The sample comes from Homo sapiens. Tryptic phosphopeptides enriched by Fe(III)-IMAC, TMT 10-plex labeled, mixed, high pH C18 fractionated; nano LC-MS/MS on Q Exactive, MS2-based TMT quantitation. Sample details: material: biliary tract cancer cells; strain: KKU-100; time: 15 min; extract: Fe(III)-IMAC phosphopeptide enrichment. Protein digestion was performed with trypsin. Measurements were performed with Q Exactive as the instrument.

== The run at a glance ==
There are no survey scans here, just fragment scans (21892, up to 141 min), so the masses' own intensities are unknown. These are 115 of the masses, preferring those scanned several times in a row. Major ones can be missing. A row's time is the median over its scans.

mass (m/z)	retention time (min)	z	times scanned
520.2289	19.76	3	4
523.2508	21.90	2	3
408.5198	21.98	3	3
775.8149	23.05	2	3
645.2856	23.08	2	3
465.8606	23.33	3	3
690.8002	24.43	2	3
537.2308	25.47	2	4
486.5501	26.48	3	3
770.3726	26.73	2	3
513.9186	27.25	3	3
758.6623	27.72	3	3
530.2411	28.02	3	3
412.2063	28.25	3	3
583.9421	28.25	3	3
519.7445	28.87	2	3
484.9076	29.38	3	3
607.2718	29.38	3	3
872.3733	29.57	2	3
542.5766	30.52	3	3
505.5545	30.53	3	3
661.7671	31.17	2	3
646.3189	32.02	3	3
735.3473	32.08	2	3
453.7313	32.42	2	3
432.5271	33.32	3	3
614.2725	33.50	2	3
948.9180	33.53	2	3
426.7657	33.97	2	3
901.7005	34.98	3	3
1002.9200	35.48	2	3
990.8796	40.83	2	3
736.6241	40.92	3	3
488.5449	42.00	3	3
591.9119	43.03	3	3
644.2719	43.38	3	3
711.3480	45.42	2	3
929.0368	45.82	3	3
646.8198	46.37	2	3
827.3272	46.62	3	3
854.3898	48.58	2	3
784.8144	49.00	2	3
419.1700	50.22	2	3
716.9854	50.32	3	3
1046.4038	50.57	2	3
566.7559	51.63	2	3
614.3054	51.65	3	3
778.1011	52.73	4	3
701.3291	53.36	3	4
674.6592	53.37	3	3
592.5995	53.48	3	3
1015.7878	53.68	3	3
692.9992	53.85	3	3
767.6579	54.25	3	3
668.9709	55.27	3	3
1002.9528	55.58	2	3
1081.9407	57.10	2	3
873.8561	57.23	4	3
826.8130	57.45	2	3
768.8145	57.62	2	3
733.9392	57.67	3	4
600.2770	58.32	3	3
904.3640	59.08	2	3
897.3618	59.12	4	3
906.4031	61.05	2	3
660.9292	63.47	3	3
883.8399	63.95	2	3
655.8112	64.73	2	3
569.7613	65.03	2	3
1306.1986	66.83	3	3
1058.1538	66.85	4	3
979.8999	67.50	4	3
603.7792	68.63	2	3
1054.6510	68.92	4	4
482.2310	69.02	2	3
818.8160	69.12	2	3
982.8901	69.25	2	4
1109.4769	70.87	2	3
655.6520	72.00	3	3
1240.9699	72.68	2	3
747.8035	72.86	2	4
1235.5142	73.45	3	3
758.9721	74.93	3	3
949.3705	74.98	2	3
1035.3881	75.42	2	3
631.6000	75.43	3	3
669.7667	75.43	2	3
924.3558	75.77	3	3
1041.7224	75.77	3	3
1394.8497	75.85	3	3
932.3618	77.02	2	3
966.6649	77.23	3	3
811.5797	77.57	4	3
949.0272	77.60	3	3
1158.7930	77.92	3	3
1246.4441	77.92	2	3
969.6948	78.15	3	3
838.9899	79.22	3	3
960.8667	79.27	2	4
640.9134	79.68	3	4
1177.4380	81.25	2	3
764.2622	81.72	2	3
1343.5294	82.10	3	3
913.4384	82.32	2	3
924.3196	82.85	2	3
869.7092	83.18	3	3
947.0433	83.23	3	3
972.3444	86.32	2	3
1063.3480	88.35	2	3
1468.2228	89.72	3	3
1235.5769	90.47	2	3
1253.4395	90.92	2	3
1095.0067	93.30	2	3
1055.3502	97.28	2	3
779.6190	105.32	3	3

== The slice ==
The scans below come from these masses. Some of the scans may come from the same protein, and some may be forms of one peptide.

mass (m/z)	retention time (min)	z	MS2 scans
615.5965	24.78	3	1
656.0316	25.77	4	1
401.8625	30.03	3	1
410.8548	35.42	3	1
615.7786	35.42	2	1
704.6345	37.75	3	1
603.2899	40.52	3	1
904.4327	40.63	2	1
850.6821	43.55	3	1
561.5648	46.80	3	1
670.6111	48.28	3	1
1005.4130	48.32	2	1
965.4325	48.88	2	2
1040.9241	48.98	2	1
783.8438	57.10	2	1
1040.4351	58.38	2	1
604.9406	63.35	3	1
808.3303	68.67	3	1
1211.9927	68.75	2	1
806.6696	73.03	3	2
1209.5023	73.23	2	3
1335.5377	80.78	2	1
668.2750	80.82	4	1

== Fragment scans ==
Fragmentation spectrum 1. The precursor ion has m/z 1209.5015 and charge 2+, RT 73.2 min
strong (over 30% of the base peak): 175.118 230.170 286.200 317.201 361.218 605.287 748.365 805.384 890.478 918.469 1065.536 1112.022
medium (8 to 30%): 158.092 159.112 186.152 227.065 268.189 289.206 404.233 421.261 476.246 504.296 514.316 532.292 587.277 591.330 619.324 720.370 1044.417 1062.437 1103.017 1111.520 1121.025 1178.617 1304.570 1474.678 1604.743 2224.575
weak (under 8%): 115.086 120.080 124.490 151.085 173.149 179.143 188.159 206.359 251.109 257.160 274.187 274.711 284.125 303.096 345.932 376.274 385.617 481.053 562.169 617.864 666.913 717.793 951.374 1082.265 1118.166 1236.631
Annotated peaks: [(120.080, "immonium F"), (158.092, "y1-NH3"), (175.118, "y1"), (230.170, "tag ion"), (257.160, "y2-NH3"), (274.187, "y2"), (289.206, "a1"), (317.201, "b1"), (361.218, "y3"), (404.233, "b2"), (476.246, "y4"), (504.296, "a3"), (532.292, "b3"), (587.277, "y5-H2O"), (591.330, "a4"), (605.287, "y5"), (619.324, "b4"), (720.370, "a5"), (748.365, "b5"), (805.384, "b6"), (890.478, "a7"), (918.469, "b7"), (1065.536, "b8"), (1178.617, "b9")]
Peptide matches: {"(tmt)-SSQSEGIFLGS(ph)ES(ph)DEDSVR": "very strong, 99%"}
Source protein: Histone-lysine N-methyltransferase SETD2 (SETD2, Q9BYW2)

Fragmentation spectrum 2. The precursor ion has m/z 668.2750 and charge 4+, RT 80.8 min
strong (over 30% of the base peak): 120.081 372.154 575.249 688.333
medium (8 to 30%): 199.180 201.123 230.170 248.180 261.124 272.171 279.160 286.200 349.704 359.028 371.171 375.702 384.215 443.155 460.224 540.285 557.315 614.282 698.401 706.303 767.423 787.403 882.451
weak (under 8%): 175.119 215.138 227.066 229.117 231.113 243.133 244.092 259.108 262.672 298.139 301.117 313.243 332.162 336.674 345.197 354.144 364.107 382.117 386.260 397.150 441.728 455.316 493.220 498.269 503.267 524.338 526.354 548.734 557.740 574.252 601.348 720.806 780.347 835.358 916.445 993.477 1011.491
Annotated peaks: [(120.081, "immonium F"), (175.119, "y1"), (201.123, "int DL-CO"), (215.138, "int LE-CO"), (229.117, "int DL"), (230.170, "tag ion"), (243.133, "int LE"), (272.171, "y2"), (279.160, "y4++"), (336.674, "y5++"), (345.197, "b1"), (460.224, "b2"), (493.220, "y8-H3PO4++"), (540.285, "y4-NH3"), (557.315, "y4"), (557.740, "y9-H3PO4++"), (575.249, "b3"), (614.282, "y10-H3PO4++"), (688.333, "b4"), (787.403, "b5"), (916.445, "b6")]
Peptide matches: {"(tmt)-DDDLVEFS(ph)DLES(ph)EDDERPR": "very strong, 99%"}
Source protein: Chromodomain-helicase-DNA-binding protein 8 (CHD8, Q9HCK8)

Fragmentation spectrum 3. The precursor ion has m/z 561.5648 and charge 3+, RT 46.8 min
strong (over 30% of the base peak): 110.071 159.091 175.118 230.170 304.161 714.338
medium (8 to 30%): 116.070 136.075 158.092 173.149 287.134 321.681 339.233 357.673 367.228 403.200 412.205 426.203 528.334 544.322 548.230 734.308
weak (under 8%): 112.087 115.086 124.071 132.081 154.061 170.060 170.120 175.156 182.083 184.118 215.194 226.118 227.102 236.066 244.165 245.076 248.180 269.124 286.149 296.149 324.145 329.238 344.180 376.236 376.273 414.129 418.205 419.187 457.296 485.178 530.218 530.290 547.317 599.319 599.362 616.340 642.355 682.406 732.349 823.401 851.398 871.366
Annotated peaks: [(110.071, "immonium H"), (112.087, "immonium R-NH3"), (136.075, "immonium Y"), (158.092, "y1-NH3"), (159.091, "immonium W"), (175.118, "y1"), (184.118, "b1++"), (230.170, "tag ion"), (245.076, "int ED"), (286.149, "y2-H2O"), (287.134, "y2-NH3"), (296.149, "int HW-CO"), (304.161, "y2"), (324.145, "int HW"), (339.233, "a1"), (357.673, "b4-H3PO4++"), (367.228, "b1"), (419.187, "y3"), (426.203, "b5-H3PO4++"), (530.218, "y4-H2O"), (530.290, "b2"), (548.230, "y4"), (714.338, "b4-H3PO4"), (734.308, "y5"), (851.398, "b5-H3PO4"), (871.366, "y6")]
Peptide matches: {"(tmt)-HYS(ph)DHWEDER": "very strong, 99%"}
Source protein: Histone-lysine N-methyltransferase SETD2 (SETD2, Q9BYW2)

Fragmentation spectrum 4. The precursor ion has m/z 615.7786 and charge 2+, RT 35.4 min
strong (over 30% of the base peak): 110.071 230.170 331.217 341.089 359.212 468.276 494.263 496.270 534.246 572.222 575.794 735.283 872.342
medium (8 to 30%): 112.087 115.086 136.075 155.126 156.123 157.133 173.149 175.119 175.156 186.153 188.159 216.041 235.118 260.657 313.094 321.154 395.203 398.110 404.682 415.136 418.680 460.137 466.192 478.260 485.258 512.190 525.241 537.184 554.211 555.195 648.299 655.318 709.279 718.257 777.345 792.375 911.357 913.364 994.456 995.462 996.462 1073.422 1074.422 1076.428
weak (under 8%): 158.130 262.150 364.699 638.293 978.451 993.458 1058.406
Annotated peaks: [(110.071, "immonium H"), (112.087, "immonium R-NH3"), (136.075, "immonium Y"), (216.041, "immonium Y(ph)"), (230.170, "tag ion"), (321.154, "y2-NH3"), (331.217, "a1"), (359.212, "b1"), (395.203, "y3"), (398.110, "int PY(ph)G"), (418.680, "b4++"), (468.276, "a2"), (478.260, "b2-H2O"), (496.270, "b2"), (525.241, "b6++"), (554.211, "int PY(ph)GR"), (718.257, "y5-NH3"), (735.283, "y5"), (872.342, "y6")]
Peptide matches: {"(tmt)-EHPY(ph)GRY": "strong, 95%"}
Source protein: KH domain-containing, RNA-binding, signal transduction-associated protein 1 (KHDRBS1, Q07666) (or a close relative)

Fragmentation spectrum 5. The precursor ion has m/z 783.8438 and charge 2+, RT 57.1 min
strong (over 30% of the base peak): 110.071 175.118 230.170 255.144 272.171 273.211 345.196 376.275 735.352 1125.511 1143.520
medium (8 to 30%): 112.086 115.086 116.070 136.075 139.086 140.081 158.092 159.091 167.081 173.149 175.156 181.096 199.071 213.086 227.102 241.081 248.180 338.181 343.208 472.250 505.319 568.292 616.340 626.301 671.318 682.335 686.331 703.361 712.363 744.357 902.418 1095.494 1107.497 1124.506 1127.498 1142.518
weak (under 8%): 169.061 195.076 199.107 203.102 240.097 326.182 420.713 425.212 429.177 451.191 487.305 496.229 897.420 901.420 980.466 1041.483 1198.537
Annotated peaks: [(112.086, "immonium R-NH3"), (158.092, "y1-NH3"), (159.091, "immonium W"), (175.118, "y1"), (230.170, "tag ion"), (255.144, "y2-NH3"), (272.171, "y2"), (326.182, "y3-NH3"), (343.208, "y3"), (345.196, "b1"), (472.250, "y4"), (568.292, "b4-H3PO4"), (682.335, "b6-H3PO4"), (901.420, "y8"), (1124.506, "y11-H3PO4")]
Peptide matches: {"(tmt)-DPGS(ph)GGWEEAPR": "very strong, 99%"}
Source protein: TNFAIP3-interacting protein 2 (TNIP2, Q8NFZ5)

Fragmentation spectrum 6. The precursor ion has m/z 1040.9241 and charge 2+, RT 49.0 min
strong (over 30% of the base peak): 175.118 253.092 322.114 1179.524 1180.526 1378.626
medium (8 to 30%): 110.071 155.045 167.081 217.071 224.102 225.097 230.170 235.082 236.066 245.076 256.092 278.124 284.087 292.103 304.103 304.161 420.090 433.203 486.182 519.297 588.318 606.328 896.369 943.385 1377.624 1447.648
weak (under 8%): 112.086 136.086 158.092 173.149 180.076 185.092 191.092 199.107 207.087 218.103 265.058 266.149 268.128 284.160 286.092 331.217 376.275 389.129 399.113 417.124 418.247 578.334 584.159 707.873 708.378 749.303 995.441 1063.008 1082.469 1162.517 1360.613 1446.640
Annotated peaks: none made
Peptide matches: unassigned

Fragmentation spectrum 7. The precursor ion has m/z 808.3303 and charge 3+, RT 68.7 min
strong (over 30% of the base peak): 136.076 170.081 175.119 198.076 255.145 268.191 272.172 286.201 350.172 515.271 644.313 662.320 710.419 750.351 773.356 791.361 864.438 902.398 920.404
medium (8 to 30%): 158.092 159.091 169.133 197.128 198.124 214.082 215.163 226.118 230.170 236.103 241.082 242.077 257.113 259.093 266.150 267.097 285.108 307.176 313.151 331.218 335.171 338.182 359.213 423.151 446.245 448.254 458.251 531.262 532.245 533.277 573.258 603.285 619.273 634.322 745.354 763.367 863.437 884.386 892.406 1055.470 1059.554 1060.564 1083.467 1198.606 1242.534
Annotated peaks: [(136.076, "immonium Y"), (158.092, "y1-NH3"), (159.091, "immonium W"), (175.119, "y1"), (230.170, "tag ion"), (241.082, "int EE-H2O"), (255.145, "y2-NH3"), (259.093, "int EE"), (272.172, "y2"), (331.218, "a1"), (359.213, "b1"), (446.245, "b2"), (458.251, "y3"), (515.271, "y4"), (533.277, "b3"), (634.322, "a4"), (644.313, "y5"), (662.320, "b4"), (763.367, "a5"), (773.356, "y6"), (791.361, "b5"), (884.386, "y7-H2O"), (892.406, "a6"), (902.398, "y7"), (920.404, "b6"), (1055.470, "a7"), (1083.467, "b7"), (1242.534, "y11-H3PO4")]
Peptide matches: {"(tmt)-ESSEEEYDS(ph)GVEEEGWPR": "very strong, 98%"}
Source protein: ATP-dependent clpX-like chaperone, mitochondrial (CLPX, O76031)

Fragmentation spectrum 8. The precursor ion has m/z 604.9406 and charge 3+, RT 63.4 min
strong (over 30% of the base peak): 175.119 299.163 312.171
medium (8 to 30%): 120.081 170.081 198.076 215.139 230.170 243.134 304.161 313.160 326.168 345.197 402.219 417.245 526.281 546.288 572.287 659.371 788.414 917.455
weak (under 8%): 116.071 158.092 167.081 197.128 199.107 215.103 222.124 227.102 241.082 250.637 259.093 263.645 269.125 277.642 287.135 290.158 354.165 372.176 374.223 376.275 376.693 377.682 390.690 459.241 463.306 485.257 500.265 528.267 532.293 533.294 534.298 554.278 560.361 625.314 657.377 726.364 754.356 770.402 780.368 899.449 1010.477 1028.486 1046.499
Annotated peaks: [(158.092, "y1-NH3"), (175.119, "y1"), (230.170, "tag ion"), (287.135, "y2-NH3"), (304.161, "y2"), (345.197, "b1"), (354.165, "int EEI-H2O"), (372.176, "int EEI"), (374.223, "a2"), (402.219, "b2"), (417.245, "y3"), (485.257, "b3-H2O"), (546.288, "y4"), (659.371, "y5"), (770.402, "y6-H2O"), (788.414, "y6"), (899.449, "y7-H2O"), (917.455, "y7"), (1028.486, "y8-H2O"), (1046.499, "y8")]
Peptide matches: {"(tmt)-DGTS(ph)PEEEIEIER": "moderate, 65%", "(tmt)-DGT(ph)SPEEEIEIER": "very weak, 35%"}
Localization is not certain.
Source protein: ESF1 homolog (ESF1, Q9H501)

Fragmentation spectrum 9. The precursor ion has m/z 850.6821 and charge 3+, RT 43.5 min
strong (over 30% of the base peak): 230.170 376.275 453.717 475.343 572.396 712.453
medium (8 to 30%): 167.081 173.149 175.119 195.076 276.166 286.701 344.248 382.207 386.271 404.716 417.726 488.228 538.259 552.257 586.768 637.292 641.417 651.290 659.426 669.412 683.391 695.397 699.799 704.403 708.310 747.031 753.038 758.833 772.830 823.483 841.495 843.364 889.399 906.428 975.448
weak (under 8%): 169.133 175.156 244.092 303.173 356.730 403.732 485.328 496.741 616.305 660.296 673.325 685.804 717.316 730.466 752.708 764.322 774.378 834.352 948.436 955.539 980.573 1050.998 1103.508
Annotated peaks: none made
Peptide matches: unassigned

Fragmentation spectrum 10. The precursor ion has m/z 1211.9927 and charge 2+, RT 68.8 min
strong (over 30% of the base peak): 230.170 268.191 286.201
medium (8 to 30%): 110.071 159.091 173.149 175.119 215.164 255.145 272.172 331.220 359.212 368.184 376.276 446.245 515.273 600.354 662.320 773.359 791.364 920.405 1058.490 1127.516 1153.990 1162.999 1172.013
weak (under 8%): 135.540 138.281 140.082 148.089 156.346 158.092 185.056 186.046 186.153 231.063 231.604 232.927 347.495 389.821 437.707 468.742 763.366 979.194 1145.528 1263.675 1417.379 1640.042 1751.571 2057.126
Same neutral mass as scan 7, at another charge and at about the same time. Recurring here: that scan's b2, b4, b5, b6, y1, y2, y4 and y6.
Annotated peaks: [(158.092, "y1-NH3"), (159.091, "immonium W"), (175.119, "y1"), (230.170, "tag ion"), (255.145, "y2-NH3"), (272.172, "y2"), (331.220, "a1"), (359.212, "b1"), (446.245, "b2"), (515.273, "y4"), (662.320, "b4"), (763.366, "a5"), (773.359, "y6"), (791.364, "b5"), (920.405, "b6"), (1058.490, "y9"), (1127.516, "y10-H3PO4"), (1162.999, "precursor-H3PO4++")]
Peptide matches: {"(tmt)-ESSEEEYDS(ph)GVEEEGWPR": "moderate, 75%", "(tmt)-ESSEEEY(ph)DSGVEEEGWPR": "very weak, 25%"}
Localization is not certain.
Source protein: ATP-dependent clpX-like chaperone, mitochondrial (CLPX, O76031)

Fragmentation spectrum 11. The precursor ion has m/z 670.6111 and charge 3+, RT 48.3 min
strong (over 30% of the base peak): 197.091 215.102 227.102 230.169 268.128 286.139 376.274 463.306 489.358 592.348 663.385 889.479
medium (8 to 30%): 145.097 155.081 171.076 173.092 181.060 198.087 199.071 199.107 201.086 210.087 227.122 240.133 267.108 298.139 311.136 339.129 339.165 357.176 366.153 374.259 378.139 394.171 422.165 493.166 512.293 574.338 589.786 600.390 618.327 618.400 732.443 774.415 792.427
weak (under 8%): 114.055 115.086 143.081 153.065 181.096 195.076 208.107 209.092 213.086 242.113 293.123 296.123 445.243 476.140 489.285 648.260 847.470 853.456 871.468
Annotated peaks: [(114.055, "b1"), (115.086, "int AA-CO"), (143.081, "int AA"), (145.097, "int TA-CO"), (155.081, "int TA-H2O"), (173.092, "int TA"), (197.091, "b2-H2O"), (199.107, "int EP-CO"), (201.086, "int AE"), (209.092, "int EP-H2O"), (215.102, "b2"), (227.102, "int EP"), (230.169, "tag ion"), (268.128, "b3-H2O"), (286.139, "b3"), (298.139, "int PEA"), (339.165, "b4-H2O"), (357.176, "b4"), (376.274, "y1"), (445.243, "y6++"), (463.306, "y2"), (574.338, "y3-H2O"), (592.348, "y3"), (663.385, "y4"), (774.415, "y5-H2O"), (792.427, "y5"), (871.468, "y6-H2O"), (889.479, "y6")]
Peptide matches: {"(ac)-ATAAETS(ph)AS(ph)EPEAESK(tmt)": "weak, 45%", "(ac)-ATAAET(ph)SAS(ph)EPEAESK(tmt)": "very weak, 25%", "(ac)-ATAAET(ph)S(ph)ASEPEAESK(tmt)": "very weak, 25%"}
Localization is not certain.
Source protein: Spliceosome associated factor 3, U4/U6 recycling protein (SART3, Q15020)

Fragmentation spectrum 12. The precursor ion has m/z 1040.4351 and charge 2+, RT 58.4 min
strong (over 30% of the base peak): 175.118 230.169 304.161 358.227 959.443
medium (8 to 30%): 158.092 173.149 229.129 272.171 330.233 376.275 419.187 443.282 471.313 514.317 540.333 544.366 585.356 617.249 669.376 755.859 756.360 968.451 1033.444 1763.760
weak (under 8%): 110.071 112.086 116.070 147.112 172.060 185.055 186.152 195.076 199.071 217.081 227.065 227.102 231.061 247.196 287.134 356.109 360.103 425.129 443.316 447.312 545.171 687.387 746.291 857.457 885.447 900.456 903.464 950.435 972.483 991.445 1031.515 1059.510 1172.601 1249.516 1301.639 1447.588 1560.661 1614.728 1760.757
Annotated peaks: [(112.086, "immonium R-NH3"), (158.092, "y1-NH3"), (175.118, "y1"), (199.071, "int SE-H2O"), (217.081, "int SE"), (230.169, "tag ion"), (231.061, "int DD"), (287.134, "y2-NH3"), (304.161, "y2"), (330.233, "a1"), (358.227, "b1"), (360.103, "int DDE"), (419.187, "y3"), (443.316, "a2"), (471.313, "b2"), (540.333, "b3-H2O"), (617.249, "y5-CH4SO"), (669.376, "b4-H2O"), (687.387, "b4"), (746.291, "y6-CH4SO"), (885.447, "b6-H2O"), (903.464, "b6"), (972.483, "b7-H3PO4"), (991.445, "precursor-H3PO4++"), (1059.510, "b8-H3PO4"), (1172.601, "b9-H3PO4"), (1301.639, "b10-H3PO4")]
Peptide matches: {"(tmt)-QLSESES(ph)SLEM(ox)DDER": "weak, 50%", "(tmt)-QLSESESS(ph)LEM(ox)DDER": "very weak, 35%", "(tmt)-QLSES(ph)ESSLEM(ox)DDER": "very weak, 10%", "(tmt)-QLS(ph)ESESSLEM(ox)DDER": "very weak, 5%"}
Localization is not certain.
Source protein: Coiled-coil domain-containing protein 6 (CCDC6, Q16204)

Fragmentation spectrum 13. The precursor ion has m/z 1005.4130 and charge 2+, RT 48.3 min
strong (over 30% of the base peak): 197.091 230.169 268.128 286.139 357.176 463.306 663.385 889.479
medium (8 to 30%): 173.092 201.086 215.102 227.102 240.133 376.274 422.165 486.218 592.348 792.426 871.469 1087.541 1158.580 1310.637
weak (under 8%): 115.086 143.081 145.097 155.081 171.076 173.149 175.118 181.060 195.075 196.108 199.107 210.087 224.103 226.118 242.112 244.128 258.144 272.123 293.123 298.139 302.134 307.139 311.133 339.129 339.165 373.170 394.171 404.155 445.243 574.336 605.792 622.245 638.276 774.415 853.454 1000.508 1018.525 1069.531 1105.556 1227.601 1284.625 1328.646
Annotated peaks: [(115.086, "int AA-CO"), (143.081, "int AA"), (145.097, "int TA-CO"), (155.081, "int TA-H2O"), (173.092, "int TA"), (197.091, "b2-H2O"), (199.107, "int EP-CO"), (201.086, "int AE"), (215.102, "b2"), (226.118, "int TAA-H2O"), (227.102, "int EP"), (230.169, "tag ion"), (244.128, "int TAA"), (258.144, "a3"), (268.128, "b3-H2O"), (272.123, "int AAE"), (286.139, "b3"), (298.139, "int PEA"), (339.165, "b4-H2O"), (357.176, "b4"), (373.170, "int TAAE"), (376.274, "y1"), (463.306, "y2"), (486.218, "b5"), (574.336, "y3-H2O"), (592.348, "y3"), (663.385, "y4"), (774.415, "y5-H2O"), (792.426, "y5"), (871.469, "y6-H2O"), (889.479, "y6"), (1000.508, "y7-H2O"), (1018.525, "y7"), (1087.541, "y8-H3PO4"), (1158.580, "y9-H3PO4")]
Peptide matches: {"(ac)-ATAAET(ph)SAS(ph)EPEAESK(tmt)": "weak, 40%", "(ac)-ATAAETS(ph)AS(ph)EPEAESK(tmt)": "weak, 40%", "(ac)-ATAAET(ph)S(ph)ASEPEAESK(tmt)": "very weak, 15%"}
Localization is not certain.
Source protein: Spliceosome associated factor 3, U4/U6 recycling protein (SART3, Q15020)

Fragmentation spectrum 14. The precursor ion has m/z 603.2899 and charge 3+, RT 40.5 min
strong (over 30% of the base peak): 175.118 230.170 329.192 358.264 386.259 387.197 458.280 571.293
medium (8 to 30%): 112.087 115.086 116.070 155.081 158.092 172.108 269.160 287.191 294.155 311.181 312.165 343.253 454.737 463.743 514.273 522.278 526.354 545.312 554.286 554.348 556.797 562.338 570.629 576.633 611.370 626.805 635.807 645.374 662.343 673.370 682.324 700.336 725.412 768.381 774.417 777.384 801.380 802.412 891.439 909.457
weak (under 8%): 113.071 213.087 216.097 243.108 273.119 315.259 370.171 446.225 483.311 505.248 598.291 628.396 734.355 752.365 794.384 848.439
Annotated peaks: [(112.087, "immonium R-NH3"), (158.092, "y1-NH3"), (175.118, "y1"), (230.170, "tag ion"), (273.119, "y2-NH3"), (311.181, "int PGR"), (315.259, "a1"), (343.253, "b1"), (370.171, "y3-NH3"), (387.197, "y3"), (454.737, "y8-H3PO4++"), (458.280, "b2"), (545.312, "b3"), (556.797, "b8++"), (570.629, "precursor-H3PO4+++"), (598.291, "y5-H3PO4"), (626.805, "y11-H3PO4++"), (645.374, "a4"), (662.343, "b10-H3PO4++"), (673.370, "b4"), (768.381, "b12-H3PO4++"), (774.417, "a5"), (802.412, "b5")]
Peptide matches: {"(tmt)-LDSQEPGRQT(ph)PDR": "very strong, 99%"}
Source protein: Uncharacterized protein CXorf38 (CXorf38, Q8TB03)

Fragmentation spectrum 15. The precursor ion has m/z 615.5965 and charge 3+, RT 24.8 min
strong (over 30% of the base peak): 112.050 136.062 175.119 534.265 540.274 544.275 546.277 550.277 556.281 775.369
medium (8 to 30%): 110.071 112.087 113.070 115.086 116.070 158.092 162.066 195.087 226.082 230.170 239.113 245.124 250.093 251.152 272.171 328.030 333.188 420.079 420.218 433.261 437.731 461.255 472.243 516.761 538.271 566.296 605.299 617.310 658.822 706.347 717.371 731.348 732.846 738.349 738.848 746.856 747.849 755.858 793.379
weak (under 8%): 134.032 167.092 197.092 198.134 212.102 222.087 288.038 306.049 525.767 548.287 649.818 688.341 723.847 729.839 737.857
Annotated peaks: [(112.087, "immonium R-NH3"), (158.092, "y1-NH3"), (175.119, "y1"), (230.170, "tag ion"), (245.124, "y2-NH3"), (333.188, "y3"), (420.218, "y4"), (433.261, "a3"), (437.731, "b7-H3PO4++"), (461.255, "b3"), (516.761, "y10-H3PO4++"), (534.265, "y5"), (548.287, "b4"), (605.299, "y6"), (617.310, "b5-H3PO4"), (688.341, "y7-H2O"), (706.347, "y7"), (775.369, "y8-H3PO4")]
Peptide matches: {"(tmt)-SGSSS(ph)TRS(ph)TANSASR": "moderate, 65%", "(tmt)-SGSSS(ph)T(ph)RSTANSASR": "very weak, 15%", "(tmt)-SGSSS(ph)TRST(ph)ANSASR": "very weak, 10%"}
Localization is not certain.
Source protein: CXADR-like membrane protein (CLMP, Q9H6B4)

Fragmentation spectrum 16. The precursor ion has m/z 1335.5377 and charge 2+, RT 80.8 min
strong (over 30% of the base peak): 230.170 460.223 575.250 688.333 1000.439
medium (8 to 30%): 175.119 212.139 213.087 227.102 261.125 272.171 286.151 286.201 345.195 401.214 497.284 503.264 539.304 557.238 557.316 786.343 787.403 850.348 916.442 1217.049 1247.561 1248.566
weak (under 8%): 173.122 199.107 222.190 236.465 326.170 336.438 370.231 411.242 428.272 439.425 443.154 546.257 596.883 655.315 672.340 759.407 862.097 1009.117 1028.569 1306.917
The same neutral mass as scan 2, at another charge and at about the same time. Recurring here: that scan's b2, b3, b4, b5, b6, y1, y2 and y4.
Annotated peaks: [(175.119, "y1"), (230.170, "tag ion"), (272.171, "y2"), (286.151, "int ER"), (345.195, "b1"), (411.242, "y3-NH3"), (428.272, "y3"), (460.223, "b2"), (539.304, "y4-H2O"), (557.238, "b3-H2O"), (557.316, "y4"), (575.250, "b3"), (655.315, "y5-NH3"), (672.340, "y5"), (688.333, "b4"), (759.407, "a5"), (787.403, "b5"), (916.442, "b6"), (1247.561, "b9-H3PO4"), (1248.566, "b9-H3PO4 13C")]
Peptide matches: {"(tmt)-DDDLVEFS(ph)DLES(ph)EDDERPR": "very strong, 99%"}
Source protein: Chromodomain-helicase-DNA-binding protein 8 (CHD8, Q9HCK8)

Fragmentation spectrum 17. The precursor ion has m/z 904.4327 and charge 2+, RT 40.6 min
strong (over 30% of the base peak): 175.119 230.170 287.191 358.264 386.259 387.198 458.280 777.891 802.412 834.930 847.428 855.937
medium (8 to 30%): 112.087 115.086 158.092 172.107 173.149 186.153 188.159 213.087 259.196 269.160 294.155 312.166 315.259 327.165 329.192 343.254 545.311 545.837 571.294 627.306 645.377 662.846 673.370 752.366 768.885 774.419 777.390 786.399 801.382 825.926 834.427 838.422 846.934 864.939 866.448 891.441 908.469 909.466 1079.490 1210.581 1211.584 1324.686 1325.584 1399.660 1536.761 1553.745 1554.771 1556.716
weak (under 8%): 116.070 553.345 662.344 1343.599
Same neutral mass as scan 14, at another charge and at about the same time. Shared peaks include that scan's b1, b2, b3, b4, b5, y1 and y3.
Annotated peaks: [(112.087, "immonium R-NH3"), (158.092, "y1-NH3"), (175.119, "y1"), (230.170, "tag ion"), (315.259, "a1"), (343.254, "b1"), (387.198, "y3"), (458.280, "b2"), (545.311, "b3"), (645.377, "a4"), (662.344, "b10-H3PO4++"), (673.370, "b4"), (774.419, "a5"), (802.412, "b5"), (908.469, "y8-H3PO4"), (909.466, "y8-H3PO4 13C")]
Peptide matches: {"(tmt)-LDSQEPGRQT(ph)PDR": "very strong, 99%"}
Source protein: Uncharacterized protein CXorf38 (CXorf38, Q8TB03)

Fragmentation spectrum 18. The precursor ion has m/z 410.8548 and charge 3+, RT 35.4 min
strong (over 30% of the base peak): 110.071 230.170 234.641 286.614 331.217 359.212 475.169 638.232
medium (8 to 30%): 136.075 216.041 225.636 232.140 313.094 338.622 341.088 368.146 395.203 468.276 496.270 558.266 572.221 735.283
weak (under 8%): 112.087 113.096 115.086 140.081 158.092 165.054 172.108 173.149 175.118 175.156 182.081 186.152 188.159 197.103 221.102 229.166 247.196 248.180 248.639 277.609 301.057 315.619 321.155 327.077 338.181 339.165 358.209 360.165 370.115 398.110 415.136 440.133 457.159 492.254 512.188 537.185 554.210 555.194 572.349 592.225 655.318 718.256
The same neutral mass as scan 4, in a different charge state and at about the same time. The peaks in common include scan 4's b1, b2, y3 and y5.
Annotated peaks: [(110.071, "immonium H"), (112.087, "immonium R-NH3"), (136.075, "immonium Y"), (182.081, "y1"), (216.041, "immonium Y(ph)"), (230.170, "tag ion"), (248.639, "b2++"), (301.057, "int Y(ph)G"), (313.094, "int PY(ph)-CO"), (321.155, "y2-NH3"), (331.217, "a1"), (338.181, "y2"), (341.088, "int PY(ph)"), (359.212, "b1"), (368.146, "y5++"), (395.203, "y3"), (398.110, "int PY(ph)G"), (457.159, "int Y(ph)GR"), (468.276, "a2"), (496.270, "b2"), (554.210, "int PY(ph)GR"), (638.232, "y4"), (718.256, "y5-NH3"), (735.283, "y5")]
Peptide matches: {"(tmt)-EHPY(ph)GRY": "very strong, 99%"}
Source protein: KH domain-containing, RNA-binding, signal transduction-associated protein 1 (KHDRBS1, Q07666) (or a close relative)

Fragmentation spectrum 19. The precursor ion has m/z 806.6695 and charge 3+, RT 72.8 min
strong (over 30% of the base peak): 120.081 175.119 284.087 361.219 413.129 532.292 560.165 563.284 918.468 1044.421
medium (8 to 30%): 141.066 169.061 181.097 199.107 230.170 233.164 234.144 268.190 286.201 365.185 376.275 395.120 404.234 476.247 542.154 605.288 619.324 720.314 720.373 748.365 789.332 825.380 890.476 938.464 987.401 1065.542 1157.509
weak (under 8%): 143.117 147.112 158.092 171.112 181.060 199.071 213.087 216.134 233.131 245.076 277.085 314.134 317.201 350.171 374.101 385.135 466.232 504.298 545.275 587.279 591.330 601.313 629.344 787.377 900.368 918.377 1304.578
Same neutral mass as scan 1, at another charge and at about the same time. The peaks in common include scan 1's b4, b5, b7, b8, y1, y3, y4 and y5.
Annotated peaks: [(120.081, "immonium F"), (158.092, "y1-NH3"), (175.119, "y1"), (230.170, "tag ion"), (317.201, "b1"), (361.219, "y3"), (404.234, "b2"), (476.247, "y4"), (504.298, "a3"), (532.292, "b3"), (587.279, "y5-H2O"), (591.330, "a4"), (601.313, "b4-H2O"), (605.288, "y5"), (619.324, "b4"), (720.314, "y6"), (720.373, "a5"), (748.365, "b5"), (787.377, "b6-H2O"), (789.332, "y7-H3PO4"), (890.476, "a7"), (918.377, "y8-H3PO4"), (918.468, "b7"), (1065.542, "b8")]
Peptide matches: {"(tmt)-SSQSEGIFLGS(ph)ES(ph)DEDSVR": "very strong, 99%"}
Source protein: Histone-lysine N-methyltransferase SETD2 (SETD2, Q9BYW2)

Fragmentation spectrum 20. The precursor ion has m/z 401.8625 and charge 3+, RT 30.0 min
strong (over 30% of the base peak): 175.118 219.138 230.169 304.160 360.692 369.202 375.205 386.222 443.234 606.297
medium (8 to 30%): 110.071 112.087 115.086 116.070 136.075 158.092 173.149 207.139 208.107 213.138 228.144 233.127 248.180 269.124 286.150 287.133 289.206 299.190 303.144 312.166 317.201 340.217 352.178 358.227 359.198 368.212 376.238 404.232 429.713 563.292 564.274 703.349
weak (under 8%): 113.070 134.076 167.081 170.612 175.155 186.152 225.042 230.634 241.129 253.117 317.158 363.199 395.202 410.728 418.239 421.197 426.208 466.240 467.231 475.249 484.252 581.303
Annotated peaks: [(112.087, "immonium R-NH3"), (136.075, "immonium Y"), (158.092, "y1-NH3"), (175.118, "y1"), (230.169, "tag ion"), (230.634, "y3++"), (286.150, "y2-H2O"), (287.133, "y2-NH3"), (289.206, "a1"), (304.160, "y2"), (312.166, "y4++"), (317.201, "b1"), (352.178, "y5-NH3++"), (360.692, "y5++"), (369.202, "precursor-H3PO4+++"), (386.222, "b2-H3PO4"), (395.202, "y6-H3PO4++"), (443.234, "y3-NH3"), (466.240, "b6-H3PO4++"), (606.297, "y4-NH3"), (703.349, "y5-NH3")]
Peptide matches: {"(tmt)-SS(ph)PYRER": "very strong, 99%"}
Source protein: Histone-lysine N-methyltransferase SETD2 (SETD2, Q9BYW2)

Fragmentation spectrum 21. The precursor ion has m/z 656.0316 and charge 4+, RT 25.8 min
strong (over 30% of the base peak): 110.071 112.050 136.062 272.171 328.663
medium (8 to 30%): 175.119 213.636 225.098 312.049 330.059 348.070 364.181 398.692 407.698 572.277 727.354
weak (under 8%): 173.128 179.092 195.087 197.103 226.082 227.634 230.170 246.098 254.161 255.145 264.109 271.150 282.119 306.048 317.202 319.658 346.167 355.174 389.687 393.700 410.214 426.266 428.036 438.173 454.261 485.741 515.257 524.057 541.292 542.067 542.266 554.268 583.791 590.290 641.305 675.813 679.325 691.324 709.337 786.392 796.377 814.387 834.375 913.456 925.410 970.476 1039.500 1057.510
Annotated peaks: [(110.071, "immonium H"), (175.119, "y1"), (195.087, "int HG"), (197.103, "int HS-CO"), (225.098, "int HS"), (227.634, "b2++"), (230.170, "tag ion"), (254.161, "y2-H2O"), (255.145, "y2-NH3"), (264.109, "int GSH-H2O"), (271.150, "b3++"), (272.171, "y2"), (282.119, "int GSH"), (317.202, "b1"), (319.658, "b4-H2O++"), (328.663, "b4++"), (355.174, "b5-H2O++"), (364.181, "b5++"), (398.692, "b6-H2O++"), (407.698, "b6++"), (426.266, "a2"), (454.261, "b2"), (485.741, "b8++"), (515.257, "y5-H3PO4"), (541.292, "b3"), (572.277, "y6-H3PO4"), (641.305, "b11++"), (675.813, "b12-H2O++"), (727.354, "b5"), (786.392, "a6"), (796.377, "b6-H2O"), (814.387, "b6"), (834.375, "b15-H2O++"), (913.456, "b7"), (925.410, "y9-H3PO4"), (970.476, "b8"), (1039.500, "b9-H2O"), (1057.510, "b9")]
Peptide matches: {"(tmt)-SHSDASVGSHSSTESEHGSSS(ph)PR": "strong, 90%", "(tmt)-SHSDASVGSHSSTESEHGS(ph)SSPR": "very weak, 5%"}
Localization is not certain.
Source protein: Dynamin-binding protein (DNMBP, Q6XZF7)

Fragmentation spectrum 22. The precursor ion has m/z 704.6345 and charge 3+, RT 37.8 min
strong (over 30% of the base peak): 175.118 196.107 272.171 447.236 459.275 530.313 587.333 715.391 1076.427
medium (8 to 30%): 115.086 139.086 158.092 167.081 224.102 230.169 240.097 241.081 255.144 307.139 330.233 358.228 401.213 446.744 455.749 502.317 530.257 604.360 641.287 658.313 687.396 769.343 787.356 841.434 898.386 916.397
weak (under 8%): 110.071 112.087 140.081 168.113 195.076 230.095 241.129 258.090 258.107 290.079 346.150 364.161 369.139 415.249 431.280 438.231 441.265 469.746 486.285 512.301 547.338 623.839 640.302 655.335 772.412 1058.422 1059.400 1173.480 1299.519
Annotated peaks: [(112.087, "immonium R-NH3"), (158.092, "y1-NH3"), (175.118, "y1"), (230.095, "int PC(cam)-CO"), (230.169, "tag ion"), (240.097, "int EQ-H2O"), (255.144, "y2-NH3"), (258.090, "int PC(cam)"), (258.107, "int EQ"), (272.171, "y2"), (290.079, "int C(cam)E"), (330.233, "a1"), (358.228, "b1"), (401.213, "y3"), (431.280, "a2"), (441.265, "b2-H2O"), (459.275, "b2"), (502.317, "a3"), (512.301, "b3-H2O"), (530.257, "y4"), (530.313, "b3"), (587.333, "b4"), (640.302, "y5-H2O"), (641.287, "y5-NH3"), (658.313, "y5"), (687.396, "a5"), (715.391, "b5"), (769.343, "y6-H2O"), (772.412, "b6"), (787.356, "y6"), (841.434, "b7-H3PO4"), (898.386, "y7-H2O"), (916.397, "y7"), (1058.422, "y8-H2O"), (1059.400, "y8-NH3"), (1076.427, "y8"), (1173.480, "y9"), (1299.519, "y11-H3PO4")]
Peptide matches: {"(tmt)-QTAGQGS(ph)PC(cam)EEQEEPR": "very strong, 99%"}
Source protein: Histone-lysine N-methyltransferase 2D (KMT2D, O14686)

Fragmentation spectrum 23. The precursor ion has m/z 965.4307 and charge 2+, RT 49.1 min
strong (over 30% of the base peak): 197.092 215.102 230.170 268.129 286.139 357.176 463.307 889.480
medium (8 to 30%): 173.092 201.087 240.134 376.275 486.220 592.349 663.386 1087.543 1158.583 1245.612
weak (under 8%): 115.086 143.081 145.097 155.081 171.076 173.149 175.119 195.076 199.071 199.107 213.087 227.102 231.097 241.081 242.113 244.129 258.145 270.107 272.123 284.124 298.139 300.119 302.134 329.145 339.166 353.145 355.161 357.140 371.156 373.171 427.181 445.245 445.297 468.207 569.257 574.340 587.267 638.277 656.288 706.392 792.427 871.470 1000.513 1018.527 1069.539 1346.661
Annotated peaks: [(115.086, "int AA-CO"), (143.081, "int AA"), (145.097, "int TA-CO"), (155.081, "int TA-H2O"), (173.092, "int TA"), (197.092, "b2-H2O"), (199.107, "int EP-CO"), (201.087, "int AE"), (213.087, "int ET-H2O"), (215.102, "b2"), (227.102, "int EP"), (230.170, "tag ion"), (231.097, "int ET"), (244.129, "int TAA"), (258.145, "a3"), (268.129, "b3-H2O"), (272.123, "int AAE"), (284.124, "int AET-H2O"), (286.139, "b3"), (298.139, "int PEA"), (302.134, "int AET"), (339.166, "b4-H2O"), (357.176, "b4"), (373.171, "int TAAE"), (376.275, "y1"), (427.181, "int EPEA"), (445.297, "y2-H2O"), (463.307, "y2"), (468.207, "b5-H2O"), (486.220, "b5"), (569.257, "b6-H2O"), (574.340, "y3-H2O"), (587.267, "b6"), (592.349, "y3"), (656.288, "b7-H2O"), (663.386, "y4"), (792.427, "y5"), (871.470, "y6-H2O"), (889.480, "y6"), (1000.513, "y7-H2O"), (1018.527, "y7"), (1087.543, "y8-H3PO4"), (1158.583, "y9-H3PO4"), (1245.612, "y10-H3PO4"), (1346.661, "y11-H3PO4")]
Peptide matches: {"(ac)-ATAAETSAS(ph)EPEAESK(tmt)": "very strong, 98%"}
Source protein: Spliceosome associated factor 3, U4/U6 recycling protein (SART3, Q15020)

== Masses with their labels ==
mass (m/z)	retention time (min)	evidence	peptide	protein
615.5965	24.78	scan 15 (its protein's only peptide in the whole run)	(tmt)-SGSSS(ph)TRS(ph)TANSASR (site uncertain)	CLMP (rests on one peptide)
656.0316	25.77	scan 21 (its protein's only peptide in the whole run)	(tmt)-SHSDASVGSHSSTESEHGSSS(ph)PR (site uncertain)	DNMBP (rests on one peptide)
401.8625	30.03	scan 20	(tmt)-SS(ph)PYRER	SETD2
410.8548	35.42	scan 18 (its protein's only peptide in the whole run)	(tmt)-EHPY(ph)GRY	KHDRBS1 (or a close relative) (rests on one peptide)
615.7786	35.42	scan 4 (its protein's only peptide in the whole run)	(tmt)-EHPY(ph)GRY	KHDRBS1 (or a close relative) (rests on one peptide)
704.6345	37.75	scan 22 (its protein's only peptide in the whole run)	(tmt)-QTAGQGS(ph)PC(cam)EEQEEPR	KMT2D (rests on one peptide)
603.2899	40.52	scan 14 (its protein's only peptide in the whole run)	(tmt)-LDSQEPGRQT(ph)PDR	CXorf38 (rests on one peptide)
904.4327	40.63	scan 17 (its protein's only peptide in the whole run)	(tmt)-LDSQEPGRQT(ph)PDR	CXorf38 (rests on one peptide)
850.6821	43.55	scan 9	unknown	-
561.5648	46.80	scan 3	(tmt)-HYS(ph)DHWEDER	SETD2
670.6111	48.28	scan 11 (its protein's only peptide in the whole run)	(ac)-ATAAETS(ph)AS(ph)EPEAESK(tmt) (site uncertain)	SART3 (rests on one peptide)
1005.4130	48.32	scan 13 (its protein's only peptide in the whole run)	(ac)-ATAAET(ph)SAS(ph)EPEAESK(tmt) (site uncertain)	SART3 (rests on one peptide)
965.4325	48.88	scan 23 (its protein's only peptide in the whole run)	(ac)-ATAAETSAS(ph)EPEAESK(tmt)	SART3 (rests on one peptide)
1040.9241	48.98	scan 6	unknown	-
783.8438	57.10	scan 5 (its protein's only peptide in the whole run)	(tmt)-DPGS(ph)GGWEEAPR	TNIP2 (rests on one peptide)
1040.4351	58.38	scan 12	(tmt)-QLSESES(ph)SLEM(ox)DDER (site uncertain)	CCDC6
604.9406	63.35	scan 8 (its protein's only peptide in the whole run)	(tmt)-DGTS(ph)PEEEIEIER (site uncertain)	ESF1 (rests on one peptide)
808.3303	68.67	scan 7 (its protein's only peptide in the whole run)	(tmt)-ESSEEEYDS(ph)GVEEEGWPR	CLPX (rests on one peptide)
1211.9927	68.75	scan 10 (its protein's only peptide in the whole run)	(tmt)-ESSEEEYDS(ph)GVEEEGWPR (site uncertain)	CLPX (rests on one peptide)
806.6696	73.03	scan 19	(tmt)-SSQSEGIFLGS(ph)ES(ph)DEDSVR	SETD2
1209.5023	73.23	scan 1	(tmt)-SSQSEGIFLGS(ph)ES(ph)DEDSVR	SETD2
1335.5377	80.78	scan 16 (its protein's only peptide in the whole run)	(tmt)-DDDLVEFS(ph)DLES(ph)EDDERPR	CHD8 (rests on one peptide)
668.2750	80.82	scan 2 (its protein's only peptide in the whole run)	(tmt)-DDDLVEFS(ph)DLES(ph)EDDERPR	CHD8 (rests on one peptide)

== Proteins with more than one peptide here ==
- Scans 1, 3, 19 and 20: 3 peptides of Histone-lysine N-methyltransferase SETD2 (SETD2, Q9BYW2). These scans cover residues 311-329, 437-443 and 1096-1105 of its 2564 residues.